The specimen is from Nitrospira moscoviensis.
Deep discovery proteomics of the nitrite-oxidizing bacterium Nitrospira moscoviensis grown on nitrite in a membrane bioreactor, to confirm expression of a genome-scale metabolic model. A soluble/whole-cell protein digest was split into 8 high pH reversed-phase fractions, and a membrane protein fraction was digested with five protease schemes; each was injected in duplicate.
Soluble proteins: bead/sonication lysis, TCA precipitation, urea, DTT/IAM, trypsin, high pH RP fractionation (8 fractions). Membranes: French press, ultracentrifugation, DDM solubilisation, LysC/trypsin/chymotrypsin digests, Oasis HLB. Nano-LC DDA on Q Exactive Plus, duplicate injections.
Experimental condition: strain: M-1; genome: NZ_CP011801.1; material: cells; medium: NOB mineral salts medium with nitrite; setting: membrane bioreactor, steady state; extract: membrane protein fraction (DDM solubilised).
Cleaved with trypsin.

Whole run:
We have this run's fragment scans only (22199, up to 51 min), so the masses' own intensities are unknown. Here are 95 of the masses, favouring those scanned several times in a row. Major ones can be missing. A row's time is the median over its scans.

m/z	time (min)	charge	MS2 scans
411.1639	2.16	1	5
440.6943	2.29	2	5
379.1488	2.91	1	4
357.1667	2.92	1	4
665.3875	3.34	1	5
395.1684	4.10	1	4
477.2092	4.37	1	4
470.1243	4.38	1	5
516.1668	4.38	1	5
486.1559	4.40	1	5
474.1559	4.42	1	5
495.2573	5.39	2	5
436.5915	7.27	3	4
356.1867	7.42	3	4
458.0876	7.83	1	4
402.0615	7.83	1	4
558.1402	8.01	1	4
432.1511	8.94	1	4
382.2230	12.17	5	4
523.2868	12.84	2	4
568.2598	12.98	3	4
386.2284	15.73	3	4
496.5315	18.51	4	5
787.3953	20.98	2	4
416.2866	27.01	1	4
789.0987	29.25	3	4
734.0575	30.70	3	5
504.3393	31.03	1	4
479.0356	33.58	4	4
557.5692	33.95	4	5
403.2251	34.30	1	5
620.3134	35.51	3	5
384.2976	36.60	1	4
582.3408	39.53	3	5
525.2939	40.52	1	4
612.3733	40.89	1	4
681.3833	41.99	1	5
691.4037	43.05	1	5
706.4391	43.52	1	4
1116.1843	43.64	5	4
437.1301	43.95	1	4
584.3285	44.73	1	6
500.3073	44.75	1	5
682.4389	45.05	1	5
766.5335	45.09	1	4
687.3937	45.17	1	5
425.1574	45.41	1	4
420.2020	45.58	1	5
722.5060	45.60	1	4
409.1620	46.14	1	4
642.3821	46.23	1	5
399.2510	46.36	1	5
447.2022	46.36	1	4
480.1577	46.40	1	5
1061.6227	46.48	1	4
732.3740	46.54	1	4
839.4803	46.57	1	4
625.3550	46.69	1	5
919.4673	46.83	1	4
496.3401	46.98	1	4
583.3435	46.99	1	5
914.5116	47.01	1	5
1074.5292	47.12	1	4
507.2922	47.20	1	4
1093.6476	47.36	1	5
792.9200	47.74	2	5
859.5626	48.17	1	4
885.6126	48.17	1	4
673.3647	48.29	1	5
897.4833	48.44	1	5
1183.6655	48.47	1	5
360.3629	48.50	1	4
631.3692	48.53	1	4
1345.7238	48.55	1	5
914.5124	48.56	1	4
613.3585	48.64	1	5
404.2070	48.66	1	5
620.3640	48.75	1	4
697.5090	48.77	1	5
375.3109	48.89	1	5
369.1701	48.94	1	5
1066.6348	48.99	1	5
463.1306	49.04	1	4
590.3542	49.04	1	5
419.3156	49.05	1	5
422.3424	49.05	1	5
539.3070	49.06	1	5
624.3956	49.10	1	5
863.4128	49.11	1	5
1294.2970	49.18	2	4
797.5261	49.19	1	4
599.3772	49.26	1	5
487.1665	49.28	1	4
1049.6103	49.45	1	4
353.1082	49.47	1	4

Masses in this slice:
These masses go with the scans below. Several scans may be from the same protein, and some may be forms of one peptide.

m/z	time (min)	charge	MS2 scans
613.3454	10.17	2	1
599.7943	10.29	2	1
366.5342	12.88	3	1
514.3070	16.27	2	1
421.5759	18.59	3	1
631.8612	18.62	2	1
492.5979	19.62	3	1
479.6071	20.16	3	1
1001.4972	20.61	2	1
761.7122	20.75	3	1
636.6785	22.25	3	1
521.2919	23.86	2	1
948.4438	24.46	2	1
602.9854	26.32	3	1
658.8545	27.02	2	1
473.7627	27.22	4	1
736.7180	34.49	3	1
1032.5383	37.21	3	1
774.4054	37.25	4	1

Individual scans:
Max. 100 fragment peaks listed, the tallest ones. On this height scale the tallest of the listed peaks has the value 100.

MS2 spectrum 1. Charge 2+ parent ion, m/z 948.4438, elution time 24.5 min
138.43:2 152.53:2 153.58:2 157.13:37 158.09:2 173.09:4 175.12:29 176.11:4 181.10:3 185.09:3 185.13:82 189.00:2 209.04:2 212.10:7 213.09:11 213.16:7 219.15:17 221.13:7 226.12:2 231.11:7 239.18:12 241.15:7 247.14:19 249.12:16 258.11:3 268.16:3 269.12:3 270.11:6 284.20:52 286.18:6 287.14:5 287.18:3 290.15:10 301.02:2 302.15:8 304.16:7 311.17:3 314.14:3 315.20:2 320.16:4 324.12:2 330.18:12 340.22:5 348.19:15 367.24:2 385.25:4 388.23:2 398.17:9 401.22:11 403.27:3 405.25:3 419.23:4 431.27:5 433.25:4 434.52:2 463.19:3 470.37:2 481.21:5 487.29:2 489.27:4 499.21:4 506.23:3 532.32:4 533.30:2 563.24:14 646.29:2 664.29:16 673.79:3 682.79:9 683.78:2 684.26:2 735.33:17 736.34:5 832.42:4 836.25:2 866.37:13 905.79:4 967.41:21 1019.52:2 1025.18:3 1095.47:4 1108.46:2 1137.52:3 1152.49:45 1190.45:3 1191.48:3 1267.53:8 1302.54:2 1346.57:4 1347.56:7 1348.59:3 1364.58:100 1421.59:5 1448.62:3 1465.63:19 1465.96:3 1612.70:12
Proposed peptide: AIVFTPDGQTMATGSEDR (confidence 0.99)
Fragment assignments: 157.13 a2, 158.09 y1-NH3, 173.09 internal AT, 175.12 y1, 185.09 internal PD-CO, 185.13 b2, 213.09 internal PD, 213.16 internal IV, 219.15 internal VF-CO, 221.13 internal FT-CO, 231.11 internal FT-H2O, 247.14 internal VF, 249.12 internal FT, 269.12 internal GQT-H2O, 270.11 internal PDG, 284.20 b3, 287.14 internal GQT, 290.15 y2, 314.14 internal TPD, 330.18 internal VFT-H2O, 348.19 internal VFT, 398.17 internal PDGQ, 403.27 a4, 431.27 b4, 499.21 internal PDGQT, 506.23 y4, 532.32 b5, 563.24 y5, 646.29 y6-H2O, 664.29 y6, 673.79 y13-H2O(2+), 682.79 y13(2+), 735.33 y7, 866.37 y8, 967.41 y9, 1095.47 y10, 1152.49 y11, 1267.53 y12, 1346.57 y13-H2O, 1347.56 y13-NH3, 1364.58 y13, 1465.63 y14, 1612.70 y15

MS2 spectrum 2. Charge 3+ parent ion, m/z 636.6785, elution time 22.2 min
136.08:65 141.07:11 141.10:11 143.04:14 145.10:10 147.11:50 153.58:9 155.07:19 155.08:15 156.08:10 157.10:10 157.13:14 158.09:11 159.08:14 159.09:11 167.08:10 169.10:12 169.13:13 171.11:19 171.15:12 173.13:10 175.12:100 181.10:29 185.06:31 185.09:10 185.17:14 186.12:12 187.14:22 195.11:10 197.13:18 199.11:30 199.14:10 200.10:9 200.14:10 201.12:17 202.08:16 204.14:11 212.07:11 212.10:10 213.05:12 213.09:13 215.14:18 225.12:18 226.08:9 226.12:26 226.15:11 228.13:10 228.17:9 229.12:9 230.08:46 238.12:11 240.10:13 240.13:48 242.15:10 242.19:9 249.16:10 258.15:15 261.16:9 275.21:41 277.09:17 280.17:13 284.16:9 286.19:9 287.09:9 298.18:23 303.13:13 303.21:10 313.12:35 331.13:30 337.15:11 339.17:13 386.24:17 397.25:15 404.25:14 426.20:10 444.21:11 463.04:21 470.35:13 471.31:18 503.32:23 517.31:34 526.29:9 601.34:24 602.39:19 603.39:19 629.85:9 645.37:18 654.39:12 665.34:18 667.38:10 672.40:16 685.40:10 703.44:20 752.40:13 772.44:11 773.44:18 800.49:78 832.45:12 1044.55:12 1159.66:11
Proposed peptide: DNTIKLFEM[+15.9949]PTVVEKK (confidence 0.99)
Fragment assignments: 147.11 y1, 202.08 a2, 212.07 b2-H2O, 213.05 b2-NH3, 230.08 b2, 275.21 y2, 280.17 internal PTV-H2O, 298.18 internal PTV, 303.13 a3, 313.12 b3-H2O, 331.13 b3, 386.24 y3-H2O, 397.25 internal PTVV, 404.25 y3, 426.20 b4-H2O, 444.21 b4, 503.32 y4, 526.29 internal PTVVE, 602.39 y5, 654.39 internal PTVVEK, 667.38 b6-H2O, 685.40 b6, 703.44 y6, 800.49 y7, 832.45 b7

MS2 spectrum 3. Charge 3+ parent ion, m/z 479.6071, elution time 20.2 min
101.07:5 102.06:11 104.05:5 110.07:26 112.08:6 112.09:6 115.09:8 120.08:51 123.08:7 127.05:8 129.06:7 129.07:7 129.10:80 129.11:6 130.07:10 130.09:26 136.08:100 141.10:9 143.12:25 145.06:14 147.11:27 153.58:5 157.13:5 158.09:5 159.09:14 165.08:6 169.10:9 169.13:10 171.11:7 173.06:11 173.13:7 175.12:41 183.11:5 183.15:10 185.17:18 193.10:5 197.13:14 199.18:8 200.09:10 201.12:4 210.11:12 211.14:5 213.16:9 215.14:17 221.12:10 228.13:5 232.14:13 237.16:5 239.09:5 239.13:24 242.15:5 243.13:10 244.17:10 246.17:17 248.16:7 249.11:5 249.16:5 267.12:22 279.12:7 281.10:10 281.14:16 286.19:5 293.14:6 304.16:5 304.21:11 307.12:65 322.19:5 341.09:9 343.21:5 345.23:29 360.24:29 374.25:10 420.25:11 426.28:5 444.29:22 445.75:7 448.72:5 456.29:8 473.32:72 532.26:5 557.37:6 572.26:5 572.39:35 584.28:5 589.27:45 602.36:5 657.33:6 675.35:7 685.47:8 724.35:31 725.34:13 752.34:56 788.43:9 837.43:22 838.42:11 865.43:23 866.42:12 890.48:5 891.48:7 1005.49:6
Proposed peptide: [-17.0265]-QRTYGYLVIGRK (confidence 0.99)
Fragment assignments: 101.07 immonium Q, 112.09 immonium R-NH3, 129.10 y1-H2O, 129.11 immonium R, 130.09 y1-NH3, 136.08 immonium Y, 147.11 y1, 237.16 y4(2+), 286.19 y2-NH3, 343.21 y3-NH3, 360.24 y3, 426.28 internal VIGR, 456.29 y4-NH3, 473.32 y4, 532.26 b4, 572.39 y5, 589.27 b5, 685.47 y6, 724.35 a6, 752.34 b6, 837.43 a7, 865.43 b7

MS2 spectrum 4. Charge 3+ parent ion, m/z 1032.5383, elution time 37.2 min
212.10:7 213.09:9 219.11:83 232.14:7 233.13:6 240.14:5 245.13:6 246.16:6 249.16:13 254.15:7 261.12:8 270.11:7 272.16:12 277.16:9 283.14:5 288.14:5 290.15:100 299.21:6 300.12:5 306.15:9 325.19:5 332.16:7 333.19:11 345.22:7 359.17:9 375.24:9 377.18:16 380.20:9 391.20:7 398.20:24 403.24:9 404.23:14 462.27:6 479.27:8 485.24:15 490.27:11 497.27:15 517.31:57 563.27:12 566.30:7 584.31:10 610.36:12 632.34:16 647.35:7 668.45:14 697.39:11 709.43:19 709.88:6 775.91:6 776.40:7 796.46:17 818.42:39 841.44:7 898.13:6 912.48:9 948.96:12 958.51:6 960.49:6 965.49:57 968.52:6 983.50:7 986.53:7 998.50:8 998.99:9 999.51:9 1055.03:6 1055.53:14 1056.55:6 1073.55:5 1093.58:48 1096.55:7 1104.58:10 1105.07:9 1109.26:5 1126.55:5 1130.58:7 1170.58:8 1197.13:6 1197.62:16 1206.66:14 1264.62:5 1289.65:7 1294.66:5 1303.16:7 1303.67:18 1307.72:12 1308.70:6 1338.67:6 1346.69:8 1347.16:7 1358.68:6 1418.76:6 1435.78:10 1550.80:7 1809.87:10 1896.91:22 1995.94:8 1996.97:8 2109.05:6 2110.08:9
Proposed peptide: AFAISPDGKVLVSGSDDQTIKFWDLATGR as its M+1 isotope (confidence 0.99)
Fragment assignments: 213.09 internal PD, 219.11 b2, 232.14 y2, 254.15 internal AIS-H2O, 270.11 internal PDG, 272.16 internal AIS, 290.15 b3, 300.12 internal SPD, 333.19 y3, 375.24 a4, 398.20 internal PDGK, 403.24 b4, 404.23 y4, 462.27 a5, 490.27 b5, 497.27 internal PDGKV, 517.31 y5, 610.36 internal PDGKVL, 632.34 y6, 709.88 y12-NH3(2+), 775.91 y13(2+), 818.42 y7, 948.96 y17(2+), 965.49 y8, 968.52 b10-H2O, 986.53 b10, 998.50 y18(2+), 1055.03 y19(2+), 1055.53 y19(2+) isotope, 1056.55 b21-H2O(2+), 1093.58 y9, 1104.58 y20(2+), 1130.58 b22-NH3(2+), 1197.13 y22(2+), 1197.62 y22(2+) isotope, 1206.66 y10, 1289.65 b24(2+), 1294.66 y24-NH3(2+), 1303.16 y24(2+), 1303.67 y24(2+) isotope, 1307.72 y11, 1346.69 y25(2+), 1418.76 y12-NH3, 1435.78 y12, 1550.80 y13, 1809.87 y16, 1896.91 y17, 2109.05 y19

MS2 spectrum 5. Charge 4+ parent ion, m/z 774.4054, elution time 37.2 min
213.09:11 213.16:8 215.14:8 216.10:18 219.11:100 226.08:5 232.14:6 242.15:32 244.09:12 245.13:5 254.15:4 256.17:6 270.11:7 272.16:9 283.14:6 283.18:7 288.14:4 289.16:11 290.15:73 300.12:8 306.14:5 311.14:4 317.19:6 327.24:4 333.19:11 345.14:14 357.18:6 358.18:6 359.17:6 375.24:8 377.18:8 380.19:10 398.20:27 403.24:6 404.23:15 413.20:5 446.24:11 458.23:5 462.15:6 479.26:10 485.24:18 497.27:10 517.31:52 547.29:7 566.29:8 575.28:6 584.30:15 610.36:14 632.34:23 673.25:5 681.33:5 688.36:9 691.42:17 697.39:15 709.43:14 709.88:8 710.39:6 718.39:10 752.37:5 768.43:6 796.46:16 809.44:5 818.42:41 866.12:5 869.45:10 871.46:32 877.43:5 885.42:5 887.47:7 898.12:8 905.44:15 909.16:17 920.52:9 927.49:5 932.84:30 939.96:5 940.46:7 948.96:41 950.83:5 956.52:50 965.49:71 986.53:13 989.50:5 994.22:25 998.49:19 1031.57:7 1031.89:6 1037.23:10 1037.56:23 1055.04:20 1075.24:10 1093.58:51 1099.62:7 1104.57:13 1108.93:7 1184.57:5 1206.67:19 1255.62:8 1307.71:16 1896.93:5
Proposed peptide: AFAISPDGKVLVSGSDDQTIKFWDLATGR (confidence 0.99)
Fragment assignments: 213.09 internal PD, 213.16 internal VL, 215.14 internal TI, 216.10 internal DQ-CO, 219.11 b2, 232.14 y2, 244.09 internal DQ, 254.15 internal AIS-H2O, 270.11 internal PDG, 272.16 internal AIS, 290.15 b3, 300.12 internal SPD, 333.19 y3, 345.14 internal DQT, 375.24 a4, 398.20 internal PDGK, 403.24 b4, 404.23 y4, 413.20 internal ISPD, 458.23 internal DQTI, 479.26 y12(3+), 497.27 internal PDGKV, 517.31 y5, 547.29 y9(2+), 610.36 internal PDGKVL, 632.34 y6, 709.88 y12-NH3(2+), 718.39 y12(2+), 818.42 y7, 869.45 b9-H2O, 887.47 b9, 898.12 y25(3+), 905.44 y16(2+), 939.96 y17-H2O(2+), 940.46 y17-H2O(2+) isotope, 948.96 y17(2+), 965.49 y8, 986.53 b10, 998.49 y18(2+), 1055.04 y19(2+), 1093.58 y9, 1099.62 b11, 1104.57 y20(2+), 1206.67 y10, 1307.71 y11

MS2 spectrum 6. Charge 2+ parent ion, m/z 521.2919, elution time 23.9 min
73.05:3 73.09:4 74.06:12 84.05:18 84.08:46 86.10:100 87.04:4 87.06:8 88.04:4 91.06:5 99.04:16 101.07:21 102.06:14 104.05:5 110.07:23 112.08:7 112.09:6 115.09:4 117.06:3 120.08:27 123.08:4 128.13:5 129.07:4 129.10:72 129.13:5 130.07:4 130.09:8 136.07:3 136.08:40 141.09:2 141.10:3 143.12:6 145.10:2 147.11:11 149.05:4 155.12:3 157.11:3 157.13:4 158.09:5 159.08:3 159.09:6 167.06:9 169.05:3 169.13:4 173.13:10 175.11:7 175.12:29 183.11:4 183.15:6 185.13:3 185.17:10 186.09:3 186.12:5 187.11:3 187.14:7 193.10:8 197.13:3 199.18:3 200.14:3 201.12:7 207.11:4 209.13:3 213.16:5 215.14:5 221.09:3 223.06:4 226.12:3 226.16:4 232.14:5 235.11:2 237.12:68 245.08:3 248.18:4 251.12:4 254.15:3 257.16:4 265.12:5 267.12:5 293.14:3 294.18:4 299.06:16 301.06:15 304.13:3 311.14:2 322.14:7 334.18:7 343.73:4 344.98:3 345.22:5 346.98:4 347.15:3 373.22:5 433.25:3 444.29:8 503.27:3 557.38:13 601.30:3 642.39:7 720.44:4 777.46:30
Proposed peptide: TYGYLVIGR (confidence 0.99)
Fragment assignments: 74.06 a1, 86.10 immonium L/I, 112.09 immonium R-NH3, 136.08 immonium Y, 157.11 y1-H2O, 158.09 y1-NH3, 175.12 y1, 232.14 y2, 237.12 a2, 265.12 b2, 304.13 b3-H2O, 322.14 b3, 334.18 internal GYL, 345.22 y3, 433.25 internal GYLV, 444.29 y4, 557.38 y5, 720.44 y6, 777.46 y7

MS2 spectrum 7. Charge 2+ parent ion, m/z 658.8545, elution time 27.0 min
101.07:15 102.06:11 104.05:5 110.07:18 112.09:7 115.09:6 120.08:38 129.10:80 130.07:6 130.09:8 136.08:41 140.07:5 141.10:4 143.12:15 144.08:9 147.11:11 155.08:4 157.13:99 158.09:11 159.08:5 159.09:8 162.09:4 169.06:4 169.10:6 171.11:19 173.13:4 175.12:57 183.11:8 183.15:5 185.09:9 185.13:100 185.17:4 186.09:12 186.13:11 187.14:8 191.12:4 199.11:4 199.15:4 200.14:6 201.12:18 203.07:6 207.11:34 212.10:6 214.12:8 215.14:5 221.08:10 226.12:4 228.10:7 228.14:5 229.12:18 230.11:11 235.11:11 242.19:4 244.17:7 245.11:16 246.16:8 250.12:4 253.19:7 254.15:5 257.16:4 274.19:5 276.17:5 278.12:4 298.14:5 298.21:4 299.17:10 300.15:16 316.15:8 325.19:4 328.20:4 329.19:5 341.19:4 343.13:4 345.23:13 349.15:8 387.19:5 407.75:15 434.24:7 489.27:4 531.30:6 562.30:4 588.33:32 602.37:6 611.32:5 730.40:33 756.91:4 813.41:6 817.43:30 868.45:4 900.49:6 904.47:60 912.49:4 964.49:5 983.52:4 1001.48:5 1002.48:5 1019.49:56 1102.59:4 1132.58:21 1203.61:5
Proposed peptide: LALDSSAAGWAVR (confidence 0.99)
Fragment assignments: 112.09 immonium R-NH3, 143.12 internal AV-CO, 157.13 a2, 158.09 y1-NH3, 159.08 internal SA, 159.09 immonium W, 171.11 internal AV, 175.12 y1, 185.13 b2, 201.12 internal LD-CO, 203.07 internal DS, 212.10 internal SAA-H2O, 229.12 internal LD, 230.11 internal SAA, 257.16 y2-NH3, 274.19 y2, 298.14 internal LDS-H2O, 298.21 b3, 300.15 internal ALD, 316.15 internal LDS, 328.20 y3-NH3, 345.23 y3, 387.19 internal ALDS, 531.30 y4, 588.33 y5, 730.40 y7, 817.43 y8, 904.47 y9, 1001.48 y10-H2O, 1002.48 y10-H2O isotope, 1019.49 y10, 1132.58 y11, 1203.61 y12

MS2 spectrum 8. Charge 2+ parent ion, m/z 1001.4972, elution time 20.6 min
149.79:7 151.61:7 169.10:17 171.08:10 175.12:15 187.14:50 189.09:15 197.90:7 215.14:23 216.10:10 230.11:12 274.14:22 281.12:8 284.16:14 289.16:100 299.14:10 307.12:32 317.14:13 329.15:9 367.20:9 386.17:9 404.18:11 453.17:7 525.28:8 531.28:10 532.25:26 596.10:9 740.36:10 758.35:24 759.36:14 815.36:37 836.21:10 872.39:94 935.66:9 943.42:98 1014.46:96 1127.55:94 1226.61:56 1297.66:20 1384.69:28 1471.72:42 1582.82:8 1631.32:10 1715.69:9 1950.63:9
Proposed peptide: TLSTQSSAVLAAGGPEQDGGR (confidence 0.99)
Fragment assignments: 171.08 internal ST-H2O, 175.12 y1, 187.14 a2, 189.09 internal ST, 215.14 b2, 216.10 internal QS, 230.11 internal TQ, 284.16 b3-H2O, 289.16 y3, 299.14 internal STQ-H2O, 317.14 internal STQ, 404.18 y4, 531.28 b5, 532.25 y5, 758.35 y7, 759.36 b8-NH3, 815.36 y8, 872.39 y9, 943.42 y10, 1014.46 y11, 1127.55 y12, 1226.61 y13, 1297.66 y14, 1384.69 y15, 1471.72 y16

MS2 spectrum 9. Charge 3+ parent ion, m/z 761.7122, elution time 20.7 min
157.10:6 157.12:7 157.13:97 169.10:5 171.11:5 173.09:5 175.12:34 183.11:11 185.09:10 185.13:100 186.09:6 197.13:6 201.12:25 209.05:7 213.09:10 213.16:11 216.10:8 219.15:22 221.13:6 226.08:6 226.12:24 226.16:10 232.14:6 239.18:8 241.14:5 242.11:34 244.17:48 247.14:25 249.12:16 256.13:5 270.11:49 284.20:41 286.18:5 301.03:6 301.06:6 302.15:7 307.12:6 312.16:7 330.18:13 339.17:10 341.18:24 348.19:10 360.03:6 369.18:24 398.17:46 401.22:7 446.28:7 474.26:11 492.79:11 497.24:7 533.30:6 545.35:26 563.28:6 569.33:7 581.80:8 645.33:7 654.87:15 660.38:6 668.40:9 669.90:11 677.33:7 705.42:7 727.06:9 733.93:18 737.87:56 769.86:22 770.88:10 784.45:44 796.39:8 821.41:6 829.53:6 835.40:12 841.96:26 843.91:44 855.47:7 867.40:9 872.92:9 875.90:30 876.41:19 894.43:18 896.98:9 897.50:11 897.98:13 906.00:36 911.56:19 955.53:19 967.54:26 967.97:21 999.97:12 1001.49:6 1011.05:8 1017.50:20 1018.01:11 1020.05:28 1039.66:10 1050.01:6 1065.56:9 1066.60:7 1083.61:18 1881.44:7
Proposed peptide: AIVFTPDGQTM[+15.9949]ATGSEDRTIR as its M+1 isotope (confidence 0.90)
Fragment assignments: 157.13 a2, 175.12 y1, 185.13 b2, 270.11 internal PDG, 284.20 b3, 330.18 internal VFT-H2O, 348.19 internal VFT, 398.17 internal PDGQ, 545.35 y4, 660.38 y5, 677.33 y12(2+), 737.87 y14-CH4SO(2+), 769.86 y14(2+), 843.91 y16-CH4SO(2+), 875.90 y16(2+), 967.97 y18-CH4SO(2+), 999.97 y18(2+), 1017.50 y9-NH3

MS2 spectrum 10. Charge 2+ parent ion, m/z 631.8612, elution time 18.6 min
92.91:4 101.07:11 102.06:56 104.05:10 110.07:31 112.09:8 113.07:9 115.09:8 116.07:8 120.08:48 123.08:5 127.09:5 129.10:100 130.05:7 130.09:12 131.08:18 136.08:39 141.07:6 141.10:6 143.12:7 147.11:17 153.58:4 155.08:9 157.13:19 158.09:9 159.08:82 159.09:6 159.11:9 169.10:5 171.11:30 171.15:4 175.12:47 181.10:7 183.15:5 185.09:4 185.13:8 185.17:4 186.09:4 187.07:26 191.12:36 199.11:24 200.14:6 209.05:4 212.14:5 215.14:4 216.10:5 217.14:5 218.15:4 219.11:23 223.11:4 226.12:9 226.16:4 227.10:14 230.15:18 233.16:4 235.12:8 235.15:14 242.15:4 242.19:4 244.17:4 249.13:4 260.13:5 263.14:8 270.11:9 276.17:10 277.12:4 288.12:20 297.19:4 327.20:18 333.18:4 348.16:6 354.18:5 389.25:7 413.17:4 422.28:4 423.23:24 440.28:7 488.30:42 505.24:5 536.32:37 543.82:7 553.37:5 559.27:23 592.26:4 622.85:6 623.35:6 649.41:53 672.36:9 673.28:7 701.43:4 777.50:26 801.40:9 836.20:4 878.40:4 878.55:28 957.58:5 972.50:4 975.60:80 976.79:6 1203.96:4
Proposed peptide: TGEPTKLLFTR (confidence 0.99)
Fragment assignments: 102.06 immonium E, 112.09 immonium R-NH3, 120.08 immonium F, 131.08 a2, 141.07 b2-H2O, 158.09 y1-NH3, 159.08 b2, 171.11 internal PT-CO, 175.12 y1, 181.10 internal PT-H2O, 187.07 internal GE, 199.11 internal PT, 212.14 internal TK-H2O, 227.10 internal EP, 230.15 internal TK, 242.19 internal KL, 249.13 internal FT, 260.13 a3, 270.11 b3-H2O, 276.17 y2, 288.12 b3, 327.20 internal PTK, 389.25 y6(2+), 423.23 y3, 488.30 y8(2+), 536.32 y4, 543.82 y9-H2O(2+), 622.85 p-H2O(2+), 623.35 p-NH3(2+), 649.41 y5, 777.50 y6, 878.55 y7, 975.60 y8

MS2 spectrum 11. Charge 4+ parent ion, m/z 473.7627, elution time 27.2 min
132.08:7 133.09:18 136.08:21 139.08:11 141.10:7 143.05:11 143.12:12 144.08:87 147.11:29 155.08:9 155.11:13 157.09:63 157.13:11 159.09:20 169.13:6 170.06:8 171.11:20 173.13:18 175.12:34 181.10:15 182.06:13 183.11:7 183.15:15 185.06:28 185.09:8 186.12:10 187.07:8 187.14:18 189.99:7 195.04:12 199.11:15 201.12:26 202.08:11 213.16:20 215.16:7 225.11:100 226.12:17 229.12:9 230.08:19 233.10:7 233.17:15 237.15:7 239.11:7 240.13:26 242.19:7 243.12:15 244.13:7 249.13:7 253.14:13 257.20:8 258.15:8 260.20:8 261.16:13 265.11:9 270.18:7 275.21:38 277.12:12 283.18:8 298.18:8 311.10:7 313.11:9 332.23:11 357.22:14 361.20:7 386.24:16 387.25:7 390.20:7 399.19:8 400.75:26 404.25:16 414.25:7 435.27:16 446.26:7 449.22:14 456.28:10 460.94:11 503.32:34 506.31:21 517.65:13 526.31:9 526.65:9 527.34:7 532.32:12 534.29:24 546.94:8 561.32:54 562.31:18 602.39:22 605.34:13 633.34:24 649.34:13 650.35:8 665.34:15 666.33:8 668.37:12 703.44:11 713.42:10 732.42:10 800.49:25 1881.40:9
Relative to scan 2, this peptide measures about 15.99 Da lighter. Shared peaks include that scan's b2, y1, y2, y3, y4, y5, y6 and y7.
Proposed peptide: DNTIKLFEMPTVVEKK (confidence 0.99)
Fragment assignments: 147.11 y1, 202.08 a2, 230.08 b2, 257.20 y2-H2O, 275.21 y2, 313.11 b3-H2O, 386.24 y3-H2O, 400.75 y7(2+), 404.25 y3, 503.32 y4, 602.39 y5, 668.37 b6-NH3, 703.44 y6, 800.49 y7

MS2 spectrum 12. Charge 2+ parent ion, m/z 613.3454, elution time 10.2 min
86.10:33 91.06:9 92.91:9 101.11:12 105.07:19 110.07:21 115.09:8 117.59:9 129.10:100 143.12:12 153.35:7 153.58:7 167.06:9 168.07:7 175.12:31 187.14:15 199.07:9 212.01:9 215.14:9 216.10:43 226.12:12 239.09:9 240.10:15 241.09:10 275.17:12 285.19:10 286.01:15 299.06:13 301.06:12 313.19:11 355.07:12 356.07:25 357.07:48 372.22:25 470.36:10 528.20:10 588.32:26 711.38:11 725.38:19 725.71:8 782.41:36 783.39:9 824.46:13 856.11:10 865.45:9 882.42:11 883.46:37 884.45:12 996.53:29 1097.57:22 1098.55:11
Proposed peptide: KTLTGHAGWVR (confidence 0.99)
Fragment assignments: 86.10 immonium L/I, 101.11 a1, 110.07 immonium H, 175.12 y1, 588.32 y5, 725.38 y6, 782.41 y7, 865.45 y8-H2O, 883.46 y8, 996.53 y9, 1097.57 y10

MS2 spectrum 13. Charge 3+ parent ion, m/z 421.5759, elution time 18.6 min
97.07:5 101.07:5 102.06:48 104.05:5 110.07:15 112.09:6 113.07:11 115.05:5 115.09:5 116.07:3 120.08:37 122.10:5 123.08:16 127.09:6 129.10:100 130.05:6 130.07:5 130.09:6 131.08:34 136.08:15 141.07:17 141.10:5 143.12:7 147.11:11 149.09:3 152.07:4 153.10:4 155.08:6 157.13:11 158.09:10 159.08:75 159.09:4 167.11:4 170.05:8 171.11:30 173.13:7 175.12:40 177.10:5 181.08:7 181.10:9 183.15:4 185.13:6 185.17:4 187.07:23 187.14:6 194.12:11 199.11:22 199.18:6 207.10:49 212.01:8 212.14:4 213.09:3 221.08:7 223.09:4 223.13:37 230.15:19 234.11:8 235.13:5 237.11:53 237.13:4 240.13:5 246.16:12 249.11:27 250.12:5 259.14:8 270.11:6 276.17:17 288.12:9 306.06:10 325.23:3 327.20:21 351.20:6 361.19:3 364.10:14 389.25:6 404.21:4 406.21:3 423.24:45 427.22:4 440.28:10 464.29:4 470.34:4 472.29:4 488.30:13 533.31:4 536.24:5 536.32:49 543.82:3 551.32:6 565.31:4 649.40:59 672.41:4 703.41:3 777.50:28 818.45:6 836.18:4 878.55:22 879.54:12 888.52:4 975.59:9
Same neutral mass as scan 10, in a different charge state and at about the same time. Recurring here: that scan's y2, y3, y4, y5, y6, y6(2+), y7 and y8(2+).
Proposed peptide: TGEPTKLLFTR (confidence 0.99)
Fragment assignments: 102.06 immonium E, 112.09 immonium R-NH3, 120.08 immonium F, 131.08 a2, 141.07 b2-H2O, 158.09 y1-NH3, 159.08 b2, 175.12 y1, 259.14 y2-NH3, 270.11 b3-H2O, 276.17 y2, 288.12 b3, 327.20 internal PTK, 389.25 y6(2+), 406.21 y3-NH3, 423.24 y3, 488.30 y8(2+), 536.32 y4, 543.82 y9-H2O(2+), 649.40 y5, 777.50 y6, 878.55 y7

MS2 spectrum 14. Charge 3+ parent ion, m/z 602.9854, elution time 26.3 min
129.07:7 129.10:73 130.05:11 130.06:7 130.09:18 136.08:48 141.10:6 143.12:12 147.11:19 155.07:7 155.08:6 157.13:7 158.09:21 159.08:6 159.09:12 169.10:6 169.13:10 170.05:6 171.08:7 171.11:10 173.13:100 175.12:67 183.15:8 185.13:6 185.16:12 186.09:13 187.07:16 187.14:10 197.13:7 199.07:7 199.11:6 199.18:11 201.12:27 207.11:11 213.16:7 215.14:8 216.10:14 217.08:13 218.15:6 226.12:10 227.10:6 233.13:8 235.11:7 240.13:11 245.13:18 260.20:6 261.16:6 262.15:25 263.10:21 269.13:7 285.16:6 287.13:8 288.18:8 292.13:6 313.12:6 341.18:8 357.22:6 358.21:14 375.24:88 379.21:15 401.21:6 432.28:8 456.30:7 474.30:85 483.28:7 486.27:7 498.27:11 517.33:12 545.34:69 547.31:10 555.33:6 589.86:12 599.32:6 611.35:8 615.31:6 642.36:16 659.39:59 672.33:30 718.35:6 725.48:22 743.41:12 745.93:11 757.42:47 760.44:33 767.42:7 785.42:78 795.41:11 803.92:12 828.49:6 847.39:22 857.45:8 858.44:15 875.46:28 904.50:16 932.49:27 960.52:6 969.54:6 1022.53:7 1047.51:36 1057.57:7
Proposed peptide: SLEREGLFDTNAVLSR (confidence 0.99)
Fragment assignments: 143.12 internal GL-CO, 158.09 y1-NH3, 159.08 internal EG-CO, 171.11 internal GL, 173.13 a2, 175.12 y1, 185.16 internal VL-CO, 186.09 internal NA, 187.07 internal EG, 199.07 internal DT-H2O, 201.12 b2, 213.16 internal VL, 216.10 internal TN, 217.08 internal DT, 235.11 internal FD-CO, 245.13 y2-NH3, 261.16 internal LF, 262.15 y2, 263.10 internal FD, 269.13 internal TNA-H2O, 285.16 internal NAV, 287.13 internal TNA, 357.22 y3-H2O, 358.21 y3-NH3, 375.24 y3, 456.30 y4-H2O, 474.30 y4, 486.27 b4, 545.34 y5, 615.31 b5, 642.36 y6-NH3, 659.39 y6, 672.33 b6, 743.41 y7-NH3, 757.42 a7, 760.44 y7, 785.42 b7, 795.41 y14-NH3(2+), 803.92 y14(2+), 857.45 y8-H2O, 858.44 y8-NH3, 875.46 y8, 904.50 a8, 932.49 b8, 1022.53 y9, 1047.51 b9

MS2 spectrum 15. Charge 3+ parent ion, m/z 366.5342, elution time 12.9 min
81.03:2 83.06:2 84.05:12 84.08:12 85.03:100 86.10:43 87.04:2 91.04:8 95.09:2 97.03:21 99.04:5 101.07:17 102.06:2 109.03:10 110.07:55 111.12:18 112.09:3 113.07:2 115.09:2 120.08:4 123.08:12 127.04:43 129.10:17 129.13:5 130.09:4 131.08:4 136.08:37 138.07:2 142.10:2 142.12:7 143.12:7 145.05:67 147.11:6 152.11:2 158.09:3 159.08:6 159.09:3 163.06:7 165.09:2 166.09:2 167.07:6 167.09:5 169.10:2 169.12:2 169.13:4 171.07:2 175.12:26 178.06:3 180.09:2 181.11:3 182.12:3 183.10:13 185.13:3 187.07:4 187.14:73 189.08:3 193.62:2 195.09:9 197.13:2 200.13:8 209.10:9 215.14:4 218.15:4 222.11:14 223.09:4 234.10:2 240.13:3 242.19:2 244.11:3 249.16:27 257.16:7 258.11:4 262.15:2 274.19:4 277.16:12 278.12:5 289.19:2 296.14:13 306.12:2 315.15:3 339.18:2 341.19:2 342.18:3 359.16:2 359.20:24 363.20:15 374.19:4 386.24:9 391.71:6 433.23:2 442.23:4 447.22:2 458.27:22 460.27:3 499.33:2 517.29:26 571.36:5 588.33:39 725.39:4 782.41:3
Compared with scan 12, this peptide measures about 128.10 Da lighter. Recurring here: scan 12's y1, y5, y6 and y7.
Proposed peptide: TLTGHAGWVR (confidence 0.99)
Fragment assignments: 86.10 immonium L/I, 110.07 immonium H, 112.09 immonium R-NH3, 158.09 y1-NH3, 159.09 immonium W, 175.12 y1, 187.14 a2, 197.13 b2-H2O, 215.14 b2, 257.16 y2-NH3, 274.19 y2, 278.12 internal TGH-H2O, 296.14 internal TGH, 315.15 internal AGW, 363.20 y6(2+), 391.71 y7(2+), 433.23 y8-H2O(2+), 442.23 y8(2+), 460.27 y3, 517.29 y4, 588.33 y5, 725.39 y6, 782.41 y7
Apparently also in the isolation window: TGEALKIPAAK (3+, m/z 366.89): 147.11 y1, 159.08 b2, 218.15 y2, 289.19 y3, 359.16 b4, 386.24 y4, 499.33 y5

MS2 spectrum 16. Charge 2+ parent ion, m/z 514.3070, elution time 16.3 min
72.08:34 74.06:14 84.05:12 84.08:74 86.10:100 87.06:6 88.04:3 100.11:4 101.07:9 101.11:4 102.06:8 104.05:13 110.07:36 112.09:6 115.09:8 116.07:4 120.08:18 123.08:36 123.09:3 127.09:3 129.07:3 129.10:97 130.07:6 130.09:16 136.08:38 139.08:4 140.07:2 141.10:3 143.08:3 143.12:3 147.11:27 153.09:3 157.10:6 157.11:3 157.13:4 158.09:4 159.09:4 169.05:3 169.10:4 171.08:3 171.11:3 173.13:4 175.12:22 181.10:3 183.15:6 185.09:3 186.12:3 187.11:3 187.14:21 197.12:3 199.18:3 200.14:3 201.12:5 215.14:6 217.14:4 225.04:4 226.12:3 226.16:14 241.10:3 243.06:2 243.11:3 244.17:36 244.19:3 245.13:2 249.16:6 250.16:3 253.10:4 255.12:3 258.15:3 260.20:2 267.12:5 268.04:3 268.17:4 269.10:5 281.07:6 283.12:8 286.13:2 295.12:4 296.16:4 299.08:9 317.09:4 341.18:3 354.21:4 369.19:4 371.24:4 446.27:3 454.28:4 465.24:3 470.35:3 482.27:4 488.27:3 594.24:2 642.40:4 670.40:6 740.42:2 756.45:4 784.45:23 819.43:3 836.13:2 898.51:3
Proposed peptide: TIRLWNPK (confidence 0.99)
Fragment assignments: 74.06 a1, 84.08 immonium K-NH3, 86.10 immonium L/I, 87.06 immonium N, 101.11 immonium K, 112.09 immonium R-NH3, 129.10 y1-H2O, 130.09 y1-NH3, 147.11 y1, 159.09 immonium W, 187.14 a2, 215.14 b2, 226.16 y2-H2O, 244.17 y2, 341.18 y3-NH3, 354.21 b3-NH3, 371.24 b3, 670.40 b5, 756.45 a6, 784.45 b6

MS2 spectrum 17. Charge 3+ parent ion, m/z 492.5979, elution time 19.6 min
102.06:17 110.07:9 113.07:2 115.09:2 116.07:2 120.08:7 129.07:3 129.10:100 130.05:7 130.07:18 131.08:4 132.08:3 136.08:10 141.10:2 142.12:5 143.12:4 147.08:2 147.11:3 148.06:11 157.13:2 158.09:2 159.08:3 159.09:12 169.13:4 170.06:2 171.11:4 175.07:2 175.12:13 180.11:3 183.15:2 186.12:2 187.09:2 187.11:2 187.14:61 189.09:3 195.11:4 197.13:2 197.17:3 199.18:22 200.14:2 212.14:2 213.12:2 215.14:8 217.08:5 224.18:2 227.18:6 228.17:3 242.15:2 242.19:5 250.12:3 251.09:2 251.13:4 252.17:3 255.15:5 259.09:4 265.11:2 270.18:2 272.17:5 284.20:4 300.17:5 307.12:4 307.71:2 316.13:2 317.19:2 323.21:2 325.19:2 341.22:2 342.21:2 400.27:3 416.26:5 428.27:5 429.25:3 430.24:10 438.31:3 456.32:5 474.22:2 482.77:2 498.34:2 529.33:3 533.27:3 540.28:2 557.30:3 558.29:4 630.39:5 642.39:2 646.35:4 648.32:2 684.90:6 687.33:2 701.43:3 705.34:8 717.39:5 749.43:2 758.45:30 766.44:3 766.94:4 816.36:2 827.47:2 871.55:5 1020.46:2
Proposed peptide: TIKLWEGGVKSEE (confidence 0.99)
Fragment assignments: 102.06 immonium E, 130.05 y1-H2O, 148.06 y1, 159.09 immonium W, 187.14 a2, 197.13 b2-H2O, 215.14 b2, 259.09 y2-H2O, 342.21 internal GGVK, 428.27 internal KLW, 438.31 b4-H2O, 456.32 b4, 474.22 y4-H2O, 557.30 internal KLWE, 642.39 b5, 648.32 y6, 687.33 y7-H2O, 705.34 y7, 816.36 y8-H2O, 1020.46 y9
Apparently also in the isolation window: ILGATIVAAR (2+, m/z 492.82): 175.12 y1, 227.18 b2, 284.20 b3, 317.19 y3, 416.26 y4, 630.39 y6, 701.43 y7, 758.45 y8

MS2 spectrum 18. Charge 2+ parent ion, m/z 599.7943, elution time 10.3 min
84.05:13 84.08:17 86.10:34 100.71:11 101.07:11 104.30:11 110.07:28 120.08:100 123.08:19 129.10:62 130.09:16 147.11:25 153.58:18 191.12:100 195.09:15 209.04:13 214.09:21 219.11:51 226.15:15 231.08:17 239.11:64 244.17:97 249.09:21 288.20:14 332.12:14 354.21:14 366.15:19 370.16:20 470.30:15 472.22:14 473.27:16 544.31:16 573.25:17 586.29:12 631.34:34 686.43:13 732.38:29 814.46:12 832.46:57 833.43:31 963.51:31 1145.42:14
Proposed peptide: AFM[+15.9949]TTSATQPK (confidence 0.99)
Fragment assignments: 84.05 immonium Q-NH3, 84.08 immonium K-NH3, 101.07 immonium Q, 120.08 immonium F, 129.10 y1-H2O, 130.09 y1-NH3, 147.11 y1, 191.12 a2, 219.11 b2, 226.15 y2-H2O, 231.08 internal M[+15.9949]T-H2O, 244.17 y2, 249.09 internal M[+15.9949]T, 354.21 y3-H2O, 366.15 b3, 473.27 y4, 544.31 y5, 631.34 y6, 732.38 y7, 833.43 y8

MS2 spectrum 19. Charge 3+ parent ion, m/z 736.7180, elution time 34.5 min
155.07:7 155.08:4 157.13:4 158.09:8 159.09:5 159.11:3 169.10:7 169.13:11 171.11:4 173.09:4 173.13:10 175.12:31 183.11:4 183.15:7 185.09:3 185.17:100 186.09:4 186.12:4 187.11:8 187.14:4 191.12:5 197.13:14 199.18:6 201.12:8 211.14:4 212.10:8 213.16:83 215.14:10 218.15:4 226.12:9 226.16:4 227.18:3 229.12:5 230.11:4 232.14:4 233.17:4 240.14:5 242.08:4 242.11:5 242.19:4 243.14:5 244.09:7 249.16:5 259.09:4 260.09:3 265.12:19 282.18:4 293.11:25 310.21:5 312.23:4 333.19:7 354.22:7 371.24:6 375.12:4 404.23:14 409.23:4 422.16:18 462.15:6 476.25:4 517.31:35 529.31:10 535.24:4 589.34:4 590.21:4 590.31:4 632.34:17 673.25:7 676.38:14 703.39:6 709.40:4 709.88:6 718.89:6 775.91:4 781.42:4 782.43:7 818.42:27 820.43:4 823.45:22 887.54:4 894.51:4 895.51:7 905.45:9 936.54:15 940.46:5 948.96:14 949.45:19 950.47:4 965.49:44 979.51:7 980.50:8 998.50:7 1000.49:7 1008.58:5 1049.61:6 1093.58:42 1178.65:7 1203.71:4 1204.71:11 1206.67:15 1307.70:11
Relative to scan 5, this peptide measures about 886.46 Da lighter. The peaks in common include that scan's y7, y8, y9, y10, y11, y16(2+), y17(2+) and y18(2+). Shifted by that mass: that scan's b11 to 213.16 (b2 here).
Proposed peptide: VLVSGSDDQTIKFWDLATGR (confidence 0.99)
Fragment assignments: 155.08 internal AT-H2O, 158.09 y1-NH3, 159.09 immonium W, 159.11 internal VS-CO, 169.10 internal VS-H2O, 173.09 internal AT, 175.12 y1, 185.17 a2, 187.11 internal VS, 187.14 internal TI-CO, 197.13 internal TI-H2O, 201.12 internal DL-CO, 212.10 internal QT-H2O, 213.16 b2, 215.14 internal TI, 229.12 internal DL, 230.11 internal QT, 232.14 y2, 242.08 internal GSD-H2O, 242.19 internal IK, 244.09 internal DQ, 260.09 internal GSD, 312.23 b3, 333.19 y3, 375.12 internal GSDD, 404.23 y4, 517.31 y5, 632.34 y6, 709.88 y12-NH3(2+), 775.91 y13(2+), 818.42 y7, 905.45 y16(2+), 948.96 y17(2+), 949.45 y17(2+) isotope, 965.49 y8, 980.50 b18-NH3(2+), 998.50 y18(2+), 1093.58 y9, 1206.67 y10, 1307.70 y11

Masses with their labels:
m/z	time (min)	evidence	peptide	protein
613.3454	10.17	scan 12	KTLTGHAGWVR	Uncharacterized protein (A0A0K2GGD6)
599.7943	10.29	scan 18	AFM[+15.9949]TTSATQPK	histidine kinase (A0A0K2G7U8)
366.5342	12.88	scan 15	TLTGHAGWVR	Uncharacterized protein (A0A0K2GGD6)
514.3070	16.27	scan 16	TIRLWNPK	Uncharacterized protein (A0A0K2GGD6)
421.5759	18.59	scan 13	TGEPTKLLFTR	Uncharacterized protein (A0A0K2GGD6)
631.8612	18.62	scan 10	TGEPTKLLFTR	Uncharacterized protein (A0A0K2GGD6)
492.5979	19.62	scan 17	TIKLWEGGVKSEE	Uncharacterized protein (A0A0K2GGD6)
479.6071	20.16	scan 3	[-17.0265]-QRTYGYLVIGRK	histidine kinase (A0A0K2G7U8)
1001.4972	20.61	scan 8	TLSTQSSAVLAAGGPEQDGGR	histidine kinase (A0A0K2G7U8)
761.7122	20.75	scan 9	AIVFTPDGQTM[+15.9949]ATGSEDRTIR as its M+1 isotope	Uncharacterized protein (A0A0K2GGD6)
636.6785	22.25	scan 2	DNTIKLFEM[+15.9949]PTVVEKK	Uncharacterized protein (A0A0K2GGD6)
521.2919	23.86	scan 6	TYGYLVIGR	histidine kinase (A0A0K2G7U8)
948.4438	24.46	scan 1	AIVFTPDGQTMATGSEDR	Uncharacterized protein (A0A0K2GGD6)
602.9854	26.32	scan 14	SLEREGLFDTNAVLSR	histidine kinase (A0A0K2G7U8)
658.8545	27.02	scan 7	LALDSSAAGWAVR	histidine kinase (A0A0K2G7U8)
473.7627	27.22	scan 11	DNTIKLFEMPTVVEKK	Uncharacterized protein (A0A0K2GGD6)
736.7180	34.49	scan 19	VLVSGSDDQTIKFWDLATGR	Uncharacterized protein (A0A0K2GGD6)
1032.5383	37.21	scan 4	AFAISPDGKVLVSGSDDQTIKFWDLATGR as its M+1 isotope	Uncharacterized protein (A0A0K2GGD6)
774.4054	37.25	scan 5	AFAISPDGKVLVSGSDDQTIKFWDLATGR	Uncharacterized protein (A0A0K2GGD6)

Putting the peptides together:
- Scans 1, 2, 4, 5, 9, 10, 11, 12, 13, 15, 16, 17 and 19: 10 peptides of Uncharacterized protein (NITMOv2_3628, A0A0K2GGD6). These scans cover residues 94-130, 268-322 and 354-366 of its 366 residues.
- Scans 3, 6, 7, 8, 14 and 18: 6 peptides of histidine kinase (NITMOv2_0569, A0A0K2G7U8). These scans cover residues 20-30, 84-104, 127-138, 161-176 and 263-275 of its 627 residues.